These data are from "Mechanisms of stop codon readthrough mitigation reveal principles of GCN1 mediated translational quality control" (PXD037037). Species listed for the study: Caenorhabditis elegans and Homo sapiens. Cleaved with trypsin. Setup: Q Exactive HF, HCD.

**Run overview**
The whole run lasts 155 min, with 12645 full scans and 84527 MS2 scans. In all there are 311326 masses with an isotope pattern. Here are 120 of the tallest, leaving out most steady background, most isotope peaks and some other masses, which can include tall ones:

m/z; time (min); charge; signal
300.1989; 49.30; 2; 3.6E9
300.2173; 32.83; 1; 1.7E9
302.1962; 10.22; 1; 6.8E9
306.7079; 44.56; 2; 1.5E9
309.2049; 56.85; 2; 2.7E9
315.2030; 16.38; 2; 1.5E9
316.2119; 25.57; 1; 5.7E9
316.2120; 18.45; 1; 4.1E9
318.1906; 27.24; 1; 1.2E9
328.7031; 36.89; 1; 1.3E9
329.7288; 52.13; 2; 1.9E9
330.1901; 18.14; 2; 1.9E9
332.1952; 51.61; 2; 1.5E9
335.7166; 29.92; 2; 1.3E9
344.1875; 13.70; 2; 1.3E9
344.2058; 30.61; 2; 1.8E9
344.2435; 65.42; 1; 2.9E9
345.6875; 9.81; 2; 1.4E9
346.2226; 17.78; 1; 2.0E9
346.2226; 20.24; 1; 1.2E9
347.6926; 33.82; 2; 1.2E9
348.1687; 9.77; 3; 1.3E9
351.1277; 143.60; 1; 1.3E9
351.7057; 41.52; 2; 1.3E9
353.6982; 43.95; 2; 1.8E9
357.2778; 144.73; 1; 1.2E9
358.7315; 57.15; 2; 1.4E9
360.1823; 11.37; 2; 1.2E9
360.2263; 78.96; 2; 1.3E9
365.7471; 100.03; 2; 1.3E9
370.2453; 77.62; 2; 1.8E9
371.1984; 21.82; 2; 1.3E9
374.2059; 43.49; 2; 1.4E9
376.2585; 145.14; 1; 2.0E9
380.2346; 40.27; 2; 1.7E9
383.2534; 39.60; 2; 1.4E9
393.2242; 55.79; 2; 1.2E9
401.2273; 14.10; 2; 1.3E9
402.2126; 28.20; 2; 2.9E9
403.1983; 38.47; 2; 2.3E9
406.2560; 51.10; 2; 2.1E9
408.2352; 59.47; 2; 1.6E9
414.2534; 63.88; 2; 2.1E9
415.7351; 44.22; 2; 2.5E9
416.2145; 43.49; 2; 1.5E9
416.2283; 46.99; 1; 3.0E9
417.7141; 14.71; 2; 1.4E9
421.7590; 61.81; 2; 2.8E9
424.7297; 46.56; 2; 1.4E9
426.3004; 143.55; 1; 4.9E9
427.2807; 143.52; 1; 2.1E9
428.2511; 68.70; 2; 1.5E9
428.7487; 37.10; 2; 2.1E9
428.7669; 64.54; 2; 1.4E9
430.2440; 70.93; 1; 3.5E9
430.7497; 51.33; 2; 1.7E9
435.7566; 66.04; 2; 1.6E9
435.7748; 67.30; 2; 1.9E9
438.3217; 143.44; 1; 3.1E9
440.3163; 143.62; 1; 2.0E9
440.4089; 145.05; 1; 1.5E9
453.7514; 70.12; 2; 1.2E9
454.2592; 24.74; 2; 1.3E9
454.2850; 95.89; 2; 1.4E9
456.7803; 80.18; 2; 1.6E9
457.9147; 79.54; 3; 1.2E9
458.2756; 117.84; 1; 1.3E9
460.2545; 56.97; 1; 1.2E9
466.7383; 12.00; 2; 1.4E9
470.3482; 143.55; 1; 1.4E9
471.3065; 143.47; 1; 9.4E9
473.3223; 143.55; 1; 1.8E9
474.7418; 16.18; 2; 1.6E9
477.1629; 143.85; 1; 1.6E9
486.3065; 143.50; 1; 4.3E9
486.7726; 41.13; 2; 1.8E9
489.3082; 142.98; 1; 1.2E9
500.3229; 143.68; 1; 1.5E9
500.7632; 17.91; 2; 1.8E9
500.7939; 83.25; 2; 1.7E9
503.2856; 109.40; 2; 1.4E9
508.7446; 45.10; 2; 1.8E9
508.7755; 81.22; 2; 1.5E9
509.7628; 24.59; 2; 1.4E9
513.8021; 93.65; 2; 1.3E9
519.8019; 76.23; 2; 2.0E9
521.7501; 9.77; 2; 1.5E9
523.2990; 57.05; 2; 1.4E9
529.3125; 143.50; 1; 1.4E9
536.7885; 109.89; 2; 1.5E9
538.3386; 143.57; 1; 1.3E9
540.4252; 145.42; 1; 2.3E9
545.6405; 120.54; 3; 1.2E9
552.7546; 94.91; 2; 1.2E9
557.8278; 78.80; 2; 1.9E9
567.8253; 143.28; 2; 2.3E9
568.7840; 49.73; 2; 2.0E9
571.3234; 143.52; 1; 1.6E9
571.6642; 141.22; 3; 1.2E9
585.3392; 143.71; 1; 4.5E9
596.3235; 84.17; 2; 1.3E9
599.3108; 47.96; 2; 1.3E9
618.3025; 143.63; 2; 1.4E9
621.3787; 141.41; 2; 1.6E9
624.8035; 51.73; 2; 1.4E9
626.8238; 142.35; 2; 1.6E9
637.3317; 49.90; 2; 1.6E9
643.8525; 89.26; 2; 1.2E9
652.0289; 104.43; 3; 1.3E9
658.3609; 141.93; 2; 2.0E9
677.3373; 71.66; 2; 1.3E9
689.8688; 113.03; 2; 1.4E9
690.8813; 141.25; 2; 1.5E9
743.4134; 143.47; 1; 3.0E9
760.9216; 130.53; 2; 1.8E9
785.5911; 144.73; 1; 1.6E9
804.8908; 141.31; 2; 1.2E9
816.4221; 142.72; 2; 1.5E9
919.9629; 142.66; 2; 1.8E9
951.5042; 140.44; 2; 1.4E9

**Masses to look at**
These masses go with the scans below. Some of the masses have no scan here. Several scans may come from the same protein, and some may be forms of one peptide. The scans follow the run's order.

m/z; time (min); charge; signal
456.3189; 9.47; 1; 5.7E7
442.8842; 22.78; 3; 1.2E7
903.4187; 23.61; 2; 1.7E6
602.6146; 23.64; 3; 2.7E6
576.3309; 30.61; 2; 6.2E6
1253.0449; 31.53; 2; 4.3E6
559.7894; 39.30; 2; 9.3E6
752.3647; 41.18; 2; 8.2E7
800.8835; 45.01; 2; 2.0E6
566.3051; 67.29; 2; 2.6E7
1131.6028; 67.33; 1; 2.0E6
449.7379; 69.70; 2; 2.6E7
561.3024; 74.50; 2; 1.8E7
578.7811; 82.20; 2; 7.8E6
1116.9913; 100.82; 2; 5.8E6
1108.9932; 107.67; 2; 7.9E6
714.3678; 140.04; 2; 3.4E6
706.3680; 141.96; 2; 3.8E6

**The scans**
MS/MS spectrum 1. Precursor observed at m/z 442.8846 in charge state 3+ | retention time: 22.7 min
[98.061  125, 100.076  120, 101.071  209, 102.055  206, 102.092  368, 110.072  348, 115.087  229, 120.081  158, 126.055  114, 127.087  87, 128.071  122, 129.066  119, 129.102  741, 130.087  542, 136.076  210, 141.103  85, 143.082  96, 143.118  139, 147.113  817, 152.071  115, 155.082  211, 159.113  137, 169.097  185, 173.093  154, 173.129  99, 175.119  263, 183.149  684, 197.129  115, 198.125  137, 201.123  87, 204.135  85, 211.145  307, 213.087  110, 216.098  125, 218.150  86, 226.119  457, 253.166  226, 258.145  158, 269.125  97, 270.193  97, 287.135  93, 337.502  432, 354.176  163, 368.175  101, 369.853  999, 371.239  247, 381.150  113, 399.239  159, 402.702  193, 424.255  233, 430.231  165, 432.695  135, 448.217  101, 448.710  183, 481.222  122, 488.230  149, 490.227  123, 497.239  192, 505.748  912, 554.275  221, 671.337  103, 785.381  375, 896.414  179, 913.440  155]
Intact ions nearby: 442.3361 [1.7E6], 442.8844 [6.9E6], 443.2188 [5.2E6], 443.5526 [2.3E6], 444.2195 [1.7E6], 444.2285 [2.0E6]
Match: unassigned

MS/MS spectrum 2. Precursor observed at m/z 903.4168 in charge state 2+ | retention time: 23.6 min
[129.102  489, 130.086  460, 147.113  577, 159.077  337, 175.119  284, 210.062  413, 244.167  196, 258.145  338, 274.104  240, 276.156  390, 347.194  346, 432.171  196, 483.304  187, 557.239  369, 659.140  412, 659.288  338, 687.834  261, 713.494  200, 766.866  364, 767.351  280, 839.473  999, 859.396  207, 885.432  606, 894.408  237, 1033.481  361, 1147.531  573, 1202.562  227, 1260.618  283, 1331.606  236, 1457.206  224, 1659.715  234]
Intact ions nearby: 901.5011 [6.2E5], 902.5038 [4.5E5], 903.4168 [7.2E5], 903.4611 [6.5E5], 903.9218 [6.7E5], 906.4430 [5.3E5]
Match: SADSANLNASRDEQAEK
Chance of being right: 99%
Peak assignments: 147.11 [y1], 1147.53 [y10], 129.10 [y1-H2O], 130.09 [y1-NH3], 276.16 [y2], 766.87 [y14++], 1033.48 [y9], 347.19 [y3], 258.15 [y2-H2O], 659.29 [b7], 159.08 [b2], 1260.62 [y11], 687.83 [y12++], 274.10 [b3], 894.41 [prec-H2O++], 1331.61 [b13], 1659.72 [b16], 1202.56 [b12], 432.17 [b5]

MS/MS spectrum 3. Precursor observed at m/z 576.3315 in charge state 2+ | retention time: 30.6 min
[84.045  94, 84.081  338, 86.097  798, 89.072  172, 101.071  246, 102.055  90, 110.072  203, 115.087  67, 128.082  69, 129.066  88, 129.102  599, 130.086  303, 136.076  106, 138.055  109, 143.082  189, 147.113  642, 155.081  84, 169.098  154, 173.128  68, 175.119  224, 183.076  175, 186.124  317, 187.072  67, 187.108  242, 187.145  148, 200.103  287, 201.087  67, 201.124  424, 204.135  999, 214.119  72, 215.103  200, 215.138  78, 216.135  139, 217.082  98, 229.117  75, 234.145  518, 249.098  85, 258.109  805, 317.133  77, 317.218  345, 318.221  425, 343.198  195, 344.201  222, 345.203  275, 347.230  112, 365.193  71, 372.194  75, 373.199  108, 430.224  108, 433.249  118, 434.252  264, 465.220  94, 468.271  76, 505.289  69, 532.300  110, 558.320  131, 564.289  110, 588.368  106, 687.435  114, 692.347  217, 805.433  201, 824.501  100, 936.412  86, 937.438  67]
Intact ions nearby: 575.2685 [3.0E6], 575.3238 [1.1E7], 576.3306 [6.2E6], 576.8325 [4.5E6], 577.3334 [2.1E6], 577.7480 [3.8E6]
Match: AQQHVQLISK
Chance of being right: 99%
Peak assignments: 86.10 [Imm-L/I], 147.11 [y1], 129.10 [y1-H2O], 234.15 [y2], 84.08 [Imm-K-NH3], 130.09 [y1-NH3], 200.10 [b2], 101.07 [Imm-Q], 692.35 [b6], 110.07 [Imm-H], 805.43 [b7], 183.08 [b2-NH3], 216.14 [y2-H2O], 687.44 [y6], 347.23 [y3], 564.29 [b5], 532.30 [y9-NH3++], 588.37 [y5], 824.50 [y7], 465.22 [b4], 84.05 [Imm-Q-NH3], 468.27 [y8-NH3++], 365.19 [int. QHV]

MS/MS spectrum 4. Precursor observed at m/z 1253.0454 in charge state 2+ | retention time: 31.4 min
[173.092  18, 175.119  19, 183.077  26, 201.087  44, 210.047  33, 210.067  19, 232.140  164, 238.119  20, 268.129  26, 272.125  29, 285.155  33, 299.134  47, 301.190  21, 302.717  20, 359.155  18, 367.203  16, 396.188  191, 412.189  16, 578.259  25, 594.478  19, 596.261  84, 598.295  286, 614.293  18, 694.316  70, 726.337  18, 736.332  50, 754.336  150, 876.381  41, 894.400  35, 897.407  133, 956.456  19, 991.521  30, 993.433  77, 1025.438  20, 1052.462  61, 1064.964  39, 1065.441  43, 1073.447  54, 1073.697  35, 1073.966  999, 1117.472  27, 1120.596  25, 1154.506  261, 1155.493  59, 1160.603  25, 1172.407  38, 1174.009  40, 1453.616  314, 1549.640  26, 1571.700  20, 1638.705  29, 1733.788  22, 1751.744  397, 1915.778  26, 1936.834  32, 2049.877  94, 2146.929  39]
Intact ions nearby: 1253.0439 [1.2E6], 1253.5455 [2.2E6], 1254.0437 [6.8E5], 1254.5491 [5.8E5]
Match: SAP[+15.9949]SPP[+15.9949]GQP[+15.9949]GQP[+15.9949]GEP[+15.9949]GSP[+15.9949]GEPGPDGR
Chance of being right: 70%
Competing matches: anything else, probability 30%
Peak assignments: 1073.97 [y22++], 1751.74 [y18], 1453.62 [y15], 598.30 [y6], 1154.51 [y12], 396.19 [int. PP[+15.9949]GQ], 232.14 [y2], 754.34 [b8], 897.41 [y9], 2049.88 [y21], 1052.46 [b11], 736.33 [b8-H2O], 299.13 [int. P[+15.9949]GQ], 201.09 [int. P[+15.9949]S], 876.38 [y18++], 1174.01 [y24++], 1064.96 [y22-H2O++], 2146.93 [y22], 1936.83 [y20], 272.13 [b3], 1638.71 [y17], 1117.47 [y23++], 268.13 [int. PP[+15.9949]G], 183.08 [int. P[+15.9949]S-H2O], 1025.44 [y21++], 175.12 [y1], 173.09 [int. P[+15.9949]S-CO], 726.34 [a8], 359.16 [b4]

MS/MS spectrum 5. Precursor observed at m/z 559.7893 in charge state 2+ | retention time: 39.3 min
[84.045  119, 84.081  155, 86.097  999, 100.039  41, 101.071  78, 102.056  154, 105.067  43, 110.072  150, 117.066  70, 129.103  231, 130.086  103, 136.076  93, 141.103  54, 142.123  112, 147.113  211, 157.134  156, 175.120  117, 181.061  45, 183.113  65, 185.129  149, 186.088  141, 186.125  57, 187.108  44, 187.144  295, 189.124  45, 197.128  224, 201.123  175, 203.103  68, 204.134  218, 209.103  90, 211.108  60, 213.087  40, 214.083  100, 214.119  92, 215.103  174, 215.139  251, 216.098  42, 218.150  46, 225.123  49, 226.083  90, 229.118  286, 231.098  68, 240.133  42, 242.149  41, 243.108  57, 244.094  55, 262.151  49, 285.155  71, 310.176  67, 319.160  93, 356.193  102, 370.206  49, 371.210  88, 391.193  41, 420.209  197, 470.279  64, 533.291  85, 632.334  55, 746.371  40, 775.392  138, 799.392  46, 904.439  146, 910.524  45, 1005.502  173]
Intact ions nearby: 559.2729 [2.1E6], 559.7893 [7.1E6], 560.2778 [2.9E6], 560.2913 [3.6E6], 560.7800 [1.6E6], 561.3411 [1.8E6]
Match: ITENQLTDGK
Chance of being right: 99%
Peak assignments: 86.10 [Imm-L/I], 187.14 [a2], 215.14 [b2], 129.10 [y1-H2O], 197.13 [b2-H2O], 204.13 [y2], 147.11 [y1], 420.21 [y4], 84.08 [Imm-K-NH3], 102.06 [Imm-E], 904.44 [y8], 775.39 [y7], 84.05 [Imm-E-H2O], 130.09 [y1-NH3], 356.19 [int. NQL], 319.16 [y3], 226.08 [int. EN-H2O], 533.29 [y5], 101.07 [Imm-Q], 203.10 [int. TE-CO], 231.10 [int. TE], 186.13 [y2-H2O], 243.11 [int. NQ], 244.09 [int. EN], 187.11 [y2-NH3], 216.10 [int. EN-CO], 242.15 [int. QL], 213.09 [int. TE-H2O]

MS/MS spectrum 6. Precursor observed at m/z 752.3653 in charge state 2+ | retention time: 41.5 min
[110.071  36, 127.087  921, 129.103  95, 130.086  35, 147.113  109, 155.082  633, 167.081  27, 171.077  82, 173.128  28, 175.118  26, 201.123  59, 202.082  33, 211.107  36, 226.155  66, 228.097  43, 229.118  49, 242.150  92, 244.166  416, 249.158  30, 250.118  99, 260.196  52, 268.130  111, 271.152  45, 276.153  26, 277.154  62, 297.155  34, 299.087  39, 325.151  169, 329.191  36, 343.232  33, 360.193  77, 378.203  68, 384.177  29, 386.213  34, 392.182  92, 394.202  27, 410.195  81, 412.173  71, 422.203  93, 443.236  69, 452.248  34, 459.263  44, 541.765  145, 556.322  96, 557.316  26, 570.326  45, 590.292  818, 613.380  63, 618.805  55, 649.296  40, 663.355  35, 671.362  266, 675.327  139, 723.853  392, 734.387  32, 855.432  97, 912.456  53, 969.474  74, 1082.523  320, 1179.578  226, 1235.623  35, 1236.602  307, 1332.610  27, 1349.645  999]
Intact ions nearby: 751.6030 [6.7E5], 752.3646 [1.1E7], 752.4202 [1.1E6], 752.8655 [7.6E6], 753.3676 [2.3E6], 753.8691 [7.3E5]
Match: GPP[+15.9949]GPP[+15.9949]GGP[+15.9949]GELGGPGR
Chance of being right: 75%
Competing matches: anything else, probability 25%
Peak assignments: 1349.65 [y15], 127.09 [a2], 590.29 [y13++], 155.08 [b2], 723.85 [y16++], 1082.52 [y12], 1236.60 [y14], 1179.58 [y13], 325.15 [b4], 541.77 [y12++], 675.33 [y15++], 268.13 [b3], 250.12 [b3-H2O], 855.43 [y9], 556.32 [y6], 422.20 [b5], 171.08 [int. P[+15.9949]G], 969.47 [y11], 443.24 [y5], 618.81 [y14++], 912.46 [y10], 228.10 [int. P[+15.9949]GG], 649.30 [b8], 329.19 [y3], 211.11 [int. PP[+15.9949]], 386.21 [y4], 297.16 [a4], 1332.61 [y15-NH3], 175.12 [y1]

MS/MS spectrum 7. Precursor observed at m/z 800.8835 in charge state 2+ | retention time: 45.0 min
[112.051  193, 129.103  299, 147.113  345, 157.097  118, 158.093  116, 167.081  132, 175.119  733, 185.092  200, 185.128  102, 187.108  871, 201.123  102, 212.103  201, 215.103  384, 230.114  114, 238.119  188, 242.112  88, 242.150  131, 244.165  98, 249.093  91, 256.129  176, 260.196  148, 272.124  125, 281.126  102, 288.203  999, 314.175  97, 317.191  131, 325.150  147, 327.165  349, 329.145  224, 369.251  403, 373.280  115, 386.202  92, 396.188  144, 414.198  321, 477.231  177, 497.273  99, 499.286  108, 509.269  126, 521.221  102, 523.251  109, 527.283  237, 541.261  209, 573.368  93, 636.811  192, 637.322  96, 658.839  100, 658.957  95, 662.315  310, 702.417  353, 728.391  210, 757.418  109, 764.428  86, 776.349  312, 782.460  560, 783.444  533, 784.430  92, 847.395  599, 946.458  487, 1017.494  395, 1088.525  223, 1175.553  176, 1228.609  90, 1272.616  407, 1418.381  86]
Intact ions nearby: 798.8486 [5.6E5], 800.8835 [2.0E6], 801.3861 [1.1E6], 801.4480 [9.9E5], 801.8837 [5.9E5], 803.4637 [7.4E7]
Match: DVNPSAAVANGQNSEK
Chance of being right: 99%
Peak assignments: 187.11 [a2], 847.40 [y8], 946.46 [y9], 1272.62 [y13], 1017.49 [y10], 215.10 [b2], 327.17 [int. PSAA], 147.11 [y1], 776.35 [y7], 662.32 [y6], 129.10 [y1-H2O], 329.15 [b3], 1088.53 [y11], 212.10 [int. SAA-H2O], 636.81 [y13++], 238.12 [int. PSA-H2O], 477.23 [y4], 1175.55 [y12], 256.13 [int. PSA], 242.15 [int. AAV], 230.11 [int. SAA], 497.27 [int. PSAAVA]

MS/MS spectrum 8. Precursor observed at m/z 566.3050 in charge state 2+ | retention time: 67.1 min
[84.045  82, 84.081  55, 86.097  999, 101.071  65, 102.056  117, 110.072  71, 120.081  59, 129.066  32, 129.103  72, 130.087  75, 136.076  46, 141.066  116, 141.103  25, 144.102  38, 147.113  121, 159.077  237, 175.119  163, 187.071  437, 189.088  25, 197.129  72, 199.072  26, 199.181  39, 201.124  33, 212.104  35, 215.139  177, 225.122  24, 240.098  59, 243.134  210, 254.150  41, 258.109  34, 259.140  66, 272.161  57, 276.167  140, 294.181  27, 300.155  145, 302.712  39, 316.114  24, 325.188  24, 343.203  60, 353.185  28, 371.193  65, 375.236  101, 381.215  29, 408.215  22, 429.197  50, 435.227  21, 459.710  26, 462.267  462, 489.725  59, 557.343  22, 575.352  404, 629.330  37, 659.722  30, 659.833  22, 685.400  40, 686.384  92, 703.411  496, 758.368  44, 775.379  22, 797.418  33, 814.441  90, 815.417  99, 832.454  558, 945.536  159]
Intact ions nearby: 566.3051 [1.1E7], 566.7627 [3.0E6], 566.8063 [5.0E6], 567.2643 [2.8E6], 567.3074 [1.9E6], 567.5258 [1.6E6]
Match: GEIEQLSVTR
Chance of being right: 99%
Peak assignments: 86.10 [Imm-L/I], 832.45 [y7], 703.41 [y6], 462.27 [y4], 187.07 [b2], 575.35 [y5], 159.08 [a2], 243.13 [int. EI], 215.14 [int. EI-CO], 175.12 [y1], 945.54 [y8], 300.16 [b3], 276.17 [y2], 102.06 [Imm-E], 375.24 [y3], 686.38 [y6-NH3], 814.44 [y7-H2O], 84.05 [Imm-E-H2O], 259.14 [y2-NH3], 101.07 [Imm-Q], 371.19 [int. IEQ], 343.20 [y6-H2O++], 240.10 [int. EQ-H2O], 272.16 [a3], 429.20 [b4], 685.40 [y6-H2O], 258.11 [int. EQ], 201.12 [int. LS], 353.19 [int. IEQ-H2O], 225.12 [int. EI-H2O], 557.34 [y5-H2O], 408.22 [y7-NH3++]

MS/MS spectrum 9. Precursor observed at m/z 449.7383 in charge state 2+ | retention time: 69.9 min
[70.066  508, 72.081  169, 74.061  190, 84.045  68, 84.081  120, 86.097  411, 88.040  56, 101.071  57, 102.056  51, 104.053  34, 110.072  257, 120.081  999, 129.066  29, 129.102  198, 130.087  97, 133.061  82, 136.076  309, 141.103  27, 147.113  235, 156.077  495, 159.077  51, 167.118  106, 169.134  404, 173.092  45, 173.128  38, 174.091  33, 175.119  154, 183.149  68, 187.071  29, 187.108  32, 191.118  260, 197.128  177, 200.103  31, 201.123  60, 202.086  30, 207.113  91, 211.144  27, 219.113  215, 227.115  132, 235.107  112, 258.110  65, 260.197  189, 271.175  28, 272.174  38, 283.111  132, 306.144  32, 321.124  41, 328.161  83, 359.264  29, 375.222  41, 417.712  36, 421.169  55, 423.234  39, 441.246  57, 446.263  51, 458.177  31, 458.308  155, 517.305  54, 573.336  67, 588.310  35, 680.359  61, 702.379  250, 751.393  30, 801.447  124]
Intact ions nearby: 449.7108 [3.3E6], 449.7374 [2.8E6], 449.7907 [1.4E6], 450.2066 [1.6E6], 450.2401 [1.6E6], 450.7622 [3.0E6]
Match: FAYAADLK
Chance of being right: 99%
Peak assignments: 120.08 [Imm-F], 86.10 [Imm-L/I], 136.08 [Imm-Y], 191.12 [a2], 147.11 [y1], 219.11 [b2], 129.10 [y1-H2O], 260.20 [y2], 84.08 [Imm-K-NH3], 130.09 [y1-NH3], 258.11 [int. AAD], 680.36 [y6], 88.04 [Imm-D], 421.17 [int. YAAD], 517.31 [y5], 446.26 [y4], 375.22 [y3], 306.14 [int. AYA], 751.39 [y7]

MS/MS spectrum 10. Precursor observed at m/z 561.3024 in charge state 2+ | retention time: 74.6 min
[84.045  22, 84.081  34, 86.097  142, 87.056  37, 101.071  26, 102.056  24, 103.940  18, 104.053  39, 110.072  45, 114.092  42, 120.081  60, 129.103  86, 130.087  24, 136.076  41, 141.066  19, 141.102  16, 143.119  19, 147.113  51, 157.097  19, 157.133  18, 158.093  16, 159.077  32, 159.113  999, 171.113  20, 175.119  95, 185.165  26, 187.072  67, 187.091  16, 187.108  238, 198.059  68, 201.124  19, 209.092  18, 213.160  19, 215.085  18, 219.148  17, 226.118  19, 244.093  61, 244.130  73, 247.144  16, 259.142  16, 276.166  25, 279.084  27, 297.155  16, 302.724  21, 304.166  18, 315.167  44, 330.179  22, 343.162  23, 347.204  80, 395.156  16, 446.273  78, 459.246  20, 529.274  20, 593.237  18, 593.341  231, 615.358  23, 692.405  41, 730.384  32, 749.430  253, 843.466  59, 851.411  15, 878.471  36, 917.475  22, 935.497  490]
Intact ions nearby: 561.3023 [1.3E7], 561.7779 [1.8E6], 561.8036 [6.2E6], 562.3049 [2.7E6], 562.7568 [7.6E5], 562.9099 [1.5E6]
Match: SVGEGVFVATR
Chance of being right: 99%
Peak assignments: 159.11 [a2], 935.50 [y9], 749.43 [y7], 187.11 [b2], 593.34 [y5], 175.12 [y1], 129.10 [int. VG-CO], 347.20 [y3], 446.27 [y4], 244.13 [b3], 187.07 [int. GE], 244.09 [int. GEG], 120.08 [Imm-F], 692.41 [y6], 878.47 [y8], 159.08 [int. GE-CO], 276.17 [y2], 102.06 [Imm-E], 343.16 [int. VGEG], 917.48 [y9-H2O], 84.05 [Imm-E-H2O], 330.18 [y3-NH3], 171.11 [int. VA], 459.25 [y9-H2O++], 157.10 [int. VG], 143.12 [int. VA-CO], 226.12 [b3-H2O], 304.17 [int. GVF], 219.15 [int. VF-CO], 158.09 [y1-NH3], 247.14 [int. VF], 259.14 [y2-NH3]

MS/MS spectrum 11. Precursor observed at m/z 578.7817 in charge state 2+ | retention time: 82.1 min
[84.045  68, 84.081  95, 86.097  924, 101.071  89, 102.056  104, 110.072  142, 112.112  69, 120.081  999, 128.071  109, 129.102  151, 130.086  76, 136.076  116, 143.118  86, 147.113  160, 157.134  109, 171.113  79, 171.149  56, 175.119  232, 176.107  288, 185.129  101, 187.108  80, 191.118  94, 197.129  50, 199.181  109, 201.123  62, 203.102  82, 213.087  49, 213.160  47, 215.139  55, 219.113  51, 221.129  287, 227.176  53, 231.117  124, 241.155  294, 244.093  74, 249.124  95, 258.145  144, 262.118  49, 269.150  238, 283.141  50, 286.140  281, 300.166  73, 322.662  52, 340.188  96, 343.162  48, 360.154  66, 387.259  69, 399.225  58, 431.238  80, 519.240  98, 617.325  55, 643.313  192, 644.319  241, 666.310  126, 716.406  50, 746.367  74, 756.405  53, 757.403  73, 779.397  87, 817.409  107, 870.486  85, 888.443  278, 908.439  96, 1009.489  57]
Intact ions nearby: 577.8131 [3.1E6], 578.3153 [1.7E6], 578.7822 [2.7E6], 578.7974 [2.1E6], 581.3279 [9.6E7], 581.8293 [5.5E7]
Match: FTELFNEEK
Chance of being right: 99%
Peak assignments: 120.08 [Imm-F], 86.10 [Imm-L/I], 221.13 [a2], 147.11 [y1], 129.10 [y1-H2O], 258.15 [y2-H2O], 666.31 [y5], 231.12 [b2-H2O], 102.06 [Imm-E], 519.24 [y4], 908.44 [y7], 84.08 [Imm-K-NH3], 249.12 [b2], 779.40 [y6], 130.09 [y1-NH3], 84.05 [Imm-E-H2O], 360.15 [b3-H2O], 1009.49 [y8]

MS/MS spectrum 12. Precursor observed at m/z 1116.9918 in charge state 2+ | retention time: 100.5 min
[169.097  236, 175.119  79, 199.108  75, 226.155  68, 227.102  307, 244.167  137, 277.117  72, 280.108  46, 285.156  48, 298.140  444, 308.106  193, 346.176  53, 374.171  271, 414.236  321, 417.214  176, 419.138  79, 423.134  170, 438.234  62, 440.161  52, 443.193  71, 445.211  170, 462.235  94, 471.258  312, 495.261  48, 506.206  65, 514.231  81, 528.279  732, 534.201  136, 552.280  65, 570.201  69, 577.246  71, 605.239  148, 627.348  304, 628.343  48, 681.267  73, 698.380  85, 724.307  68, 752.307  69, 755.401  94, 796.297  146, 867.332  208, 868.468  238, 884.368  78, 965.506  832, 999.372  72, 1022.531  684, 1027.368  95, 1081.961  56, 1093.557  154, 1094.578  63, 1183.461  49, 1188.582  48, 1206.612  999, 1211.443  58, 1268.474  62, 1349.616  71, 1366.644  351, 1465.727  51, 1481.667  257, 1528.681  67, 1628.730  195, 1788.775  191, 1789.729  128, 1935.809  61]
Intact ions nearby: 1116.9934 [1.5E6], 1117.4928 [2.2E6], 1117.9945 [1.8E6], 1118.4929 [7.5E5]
Match: APEFC[+57.0215]FDC[+57.0215]P[+15.9949]AGPP[+15.9949]GAVGGP[+15.9949]GPK
Chance of being right: 75%
Competing matches: anything else, probability 25%
Peak assignments: 1206.61 [y14], 965.51 [y11], 528.28 [y6], 1022.53 [y12], 298.14 [b3], 1366.64 [y15], 414.24 [y4], 471.26 [y5], 227.10 [int. PE], 627.35 [y7], 374.17 [int. PEF], 1481.67 [y16], 169.10 [b2], 867.33 [b7], 1628.73 [y17], 308.11 [int. FC[+57.0215]], 1788.78 [y18], 417.21 [a4], 445.21 [b4], 423.13 [int. C[+57.0215]FD], 1093.56 [y13], 605.24 [b5], 796.30 [int. PEFC[+57.0215]FD], 244.17 [y2], 534.20 [int. PEFC[+57.0215]], 1027.37 [b8], 755.40 [y9], 698.38 [y8], 199.11 [int. PE-CO], 681.27 [int. PEFC[+57.0215]F], 999.37 [a8], 277.12 [int. EF], 577.25 [a5], 1349.62 [y15-NH3], 752.31 [b6], 570.20 [int. FC[+57.0215]FD], 226.16 [y2-H2O], 438.23 [int. PP[+15.9949]GAV], 1268.47 [b11], 1211.44 [b10], 1183.46 [a10], 285.16 [int. GAVG]

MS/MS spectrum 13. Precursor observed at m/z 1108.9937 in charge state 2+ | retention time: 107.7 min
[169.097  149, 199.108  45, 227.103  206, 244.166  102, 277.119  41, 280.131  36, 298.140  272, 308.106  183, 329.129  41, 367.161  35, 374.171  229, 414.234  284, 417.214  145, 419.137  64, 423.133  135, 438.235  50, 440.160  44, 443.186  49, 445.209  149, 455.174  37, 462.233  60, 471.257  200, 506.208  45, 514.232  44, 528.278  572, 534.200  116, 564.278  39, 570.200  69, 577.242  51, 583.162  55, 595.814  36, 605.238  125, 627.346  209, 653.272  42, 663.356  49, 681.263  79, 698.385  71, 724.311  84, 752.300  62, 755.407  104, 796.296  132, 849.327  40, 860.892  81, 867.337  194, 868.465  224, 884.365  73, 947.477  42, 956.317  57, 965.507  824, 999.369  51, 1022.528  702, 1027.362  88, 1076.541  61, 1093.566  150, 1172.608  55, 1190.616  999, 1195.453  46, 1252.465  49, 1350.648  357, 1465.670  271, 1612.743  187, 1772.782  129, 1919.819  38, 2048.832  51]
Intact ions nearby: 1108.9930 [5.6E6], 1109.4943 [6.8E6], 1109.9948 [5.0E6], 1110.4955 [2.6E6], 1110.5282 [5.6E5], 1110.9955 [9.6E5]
Match: APEFC[+57.0215]FDC[+57.0215]PAGPP[+15.9949]GAVGGP[+15.9949]GPK
Chance of being right: 75%
Competing matches: anything else, probability 25%
Peak assignments: 1190.62 [y14], 965.51 [y11], 1022.53 [y12], 528.28 [y6], 1350.65 [y15], 414.23 [y4], 298.14 [b3], 1465.67 [y16], 374.17 [int. PEF], 627.35 [y7], 227.10 [int. PE], 471.26 [y5], 867.34 [b7], 1612.74 [y17], 308.11 [int. FC[+57.0215]], 1093.57 [y13], 169.10 [b2], 445.21 [b4], 417.21 [a4], 423.13 [int. C[+57.0215]FD], 796.30 [int. PEFC[+57.0215]FD], 1772.78 [y18], 605.24 [b5], 534.20 [int. PEFC[+57.0215]], 755.41 [y9], 244.17 [y2], 1027.36 [b8], 724.31 [a6], 698.39 [y8], 570.20 [int. FC[+57.0215]FD], 752.30 [b6], 1076.54 [y13-NH3], 583.16 [int. C[+57.0215]FDC[+57.0215]], 577.24 [a5], 999.37 [a8], 438.24 [int. PP[+15.9949]GAV], 1252.47 [b11], 1195.45 [b10], 199.11 [int. PE-CO], 277.12 [int. EF], 329.13 [int. C[+57.0215]PA], 849.33 [b7-H2O], 455.17 [int. FC[+57.0215]F], 280.13 [b3-H2O], 595.81 [y14++]

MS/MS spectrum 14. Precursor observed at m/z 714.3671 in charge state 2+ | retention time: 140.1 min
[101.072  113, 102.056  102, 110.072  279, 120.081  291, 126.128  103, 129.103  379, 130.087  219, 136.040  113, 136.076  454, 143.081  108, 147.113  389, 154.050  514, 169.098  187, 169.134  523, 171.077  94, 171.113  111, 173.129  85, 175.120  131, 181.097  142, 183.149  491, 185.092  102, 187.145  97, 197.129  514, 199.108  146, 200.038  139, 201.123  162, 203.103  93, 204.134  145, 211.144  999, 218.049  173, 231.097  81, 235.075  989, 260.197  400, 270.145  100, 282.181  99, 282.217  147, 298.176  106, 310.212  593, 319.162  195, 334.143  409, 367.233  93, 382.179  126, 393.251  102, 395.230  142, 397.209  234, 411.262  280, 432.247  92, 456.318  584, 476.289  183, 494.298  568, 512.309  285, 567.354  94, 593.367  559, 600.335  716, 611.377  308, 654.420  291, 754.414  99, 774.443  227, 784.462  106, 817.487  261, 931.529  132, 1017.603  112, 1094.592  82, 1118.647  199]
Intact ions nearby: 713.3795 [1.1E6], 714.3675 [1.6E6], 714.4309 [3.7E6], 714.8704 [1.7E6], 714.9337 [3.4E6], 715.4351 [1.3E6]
Match: SM[+15.9949]VYFALPAIDGK
Chance of being right: 99%
Peak assignments: 235.08 [b2], 600.34 [y6], 136.08 [Imm-Y], 334.14 [b3], 147.11 [y1], 129.10 [y1-H2O], 120.08 [Imm-F], 397.21 [int. PAID], 130.09 [y1-NH3], 319.16 [y3], 204.13 [y2], 931.53 [y9], 382.18 [int. YFA], 784.46 [y8], 270.15 [b3-CH4SO], 282.18 [int. ALP], 171.08 [b2-CH4SO], 432.25 [y4], 1094.59 [y10]

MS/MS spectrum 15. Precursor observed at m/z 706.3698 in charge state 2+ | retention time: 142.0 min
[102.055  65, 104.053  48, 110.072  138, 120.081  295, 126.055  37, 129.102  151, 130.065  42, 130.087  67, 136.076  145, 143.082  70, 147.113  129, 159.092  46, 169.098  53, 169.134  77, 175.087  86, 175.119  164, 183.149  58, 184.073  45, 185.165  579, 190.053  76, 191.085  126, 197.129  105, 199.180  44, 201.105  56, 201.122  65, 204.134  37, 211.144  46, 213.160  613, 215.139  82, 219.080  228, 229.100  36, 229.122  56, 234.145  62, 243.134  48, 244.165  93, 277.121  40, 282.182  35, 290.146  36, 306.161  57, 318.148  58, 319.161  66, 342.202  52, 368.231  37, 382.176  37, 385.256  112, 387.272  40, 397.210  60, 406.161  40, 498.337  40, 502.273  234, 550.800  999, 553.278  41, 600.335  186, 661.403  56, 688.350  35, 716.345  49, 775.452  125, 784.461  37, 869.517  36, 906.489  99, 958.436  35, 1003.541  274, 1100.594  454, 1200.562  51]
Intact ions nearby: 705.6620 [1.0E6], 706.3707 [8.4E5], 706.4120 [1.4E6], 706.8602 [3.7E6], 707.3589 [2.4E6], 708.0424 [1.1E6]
Relative to scan 14, the neutral mass is about 15.99 Da lighter. The peaks in common include scan 14's y1, y2, y3, y6 and y8. Shifted by that mass: that scan's b2 to 219.08, b3 to 318.15.
Match: SMVYFALPAIDGK
Chance of being right: 99%
Peak assignments: 120.08 [Imm-F], 219.08 [b2], 600.34 [y6], 129.10 [y1-H2O], 136.08 [Imm-Y], 147.11 [y1], 191.09 [a2], 130.09 [y1-NH3], 319.16 [y3], 318.15 [b3], 104.05 [Imm-M], 784.46 [y8], 204.13 [y2]

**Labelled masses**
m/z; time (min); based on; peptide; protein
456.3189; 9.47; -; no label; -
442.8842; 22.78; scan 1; no label; -
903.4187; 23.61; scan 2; SADSANLNASRDEQAEK; F25B5.6
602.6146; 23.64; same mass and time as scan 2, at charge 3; SADSANLNASRDEQAEK; F25B5.6
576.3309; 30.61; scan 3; AQQHVQLISK; let-716
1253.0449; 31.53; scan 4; SAP[+15.9949]SPP[+15.9949]GQP[+15.9949]GQP[+15.9949]GEP[+15.9949]GSP[+15.9949]GEPGPDGR (uncertain); col-179, if the peptide is right
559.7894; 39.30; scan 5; ITENQLTDGK; let-716
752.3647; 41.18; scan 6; GPP[+15.9949]GPP[+15.9949]GGP[+15.9949]GELGGPGR (uncertain); col-179, if the peptide is right
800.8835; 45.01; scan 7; DVNPSAAVANGQNSEK; let-716
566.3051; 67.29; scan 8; GEIEQLSVTR; col-179
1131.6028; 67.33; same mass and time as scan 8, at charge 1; GEIEQLSVTR; col-179
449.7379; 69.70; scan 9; FAYAADLK; col-179
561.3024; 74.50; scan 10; SVGEGVFVATR; let-716
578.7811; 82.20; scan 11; FTELFNEEK; let-716
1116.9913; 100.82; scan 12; APEFC[+57.0215]FDC[+57.0215]P[+15.9949]AGPP[+15.9949]GAVGGP[+15.9949]GPK (uncertain); col-179, if the peptide is right
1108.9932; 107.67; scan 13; APEFC[+57.0215]FDC[+57.0215]PAGPP[+15.9949]GAVGGP[+15.9949]GPK (uncertain); col-179, if the peptide is right
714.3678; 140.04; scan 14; SM[+15.9949]VYFALPAIDGK; let-716
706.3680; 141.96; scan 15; SMVYFALPAIDGK; let-716

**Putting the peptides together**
- Scans 3, 5, 7, 10, 11, 14 and 15: 6 peptides of rRNA biogenesis protein RRP5 (let-716, Q18038). These scans cover residues 108-116, 352-364, 584-599, 943-953, 1236-1245 and 1626-1635 of its 1743 residues.
- Scans 8 and 9: 2 peptides of Nematode cuticle collagen N-terminal domain-containing protein (col-179, O17642). These scans cover residues 7-14 and 65-74 of its 283 residues. Scans 4, 6, 12 and 13 may belong here too.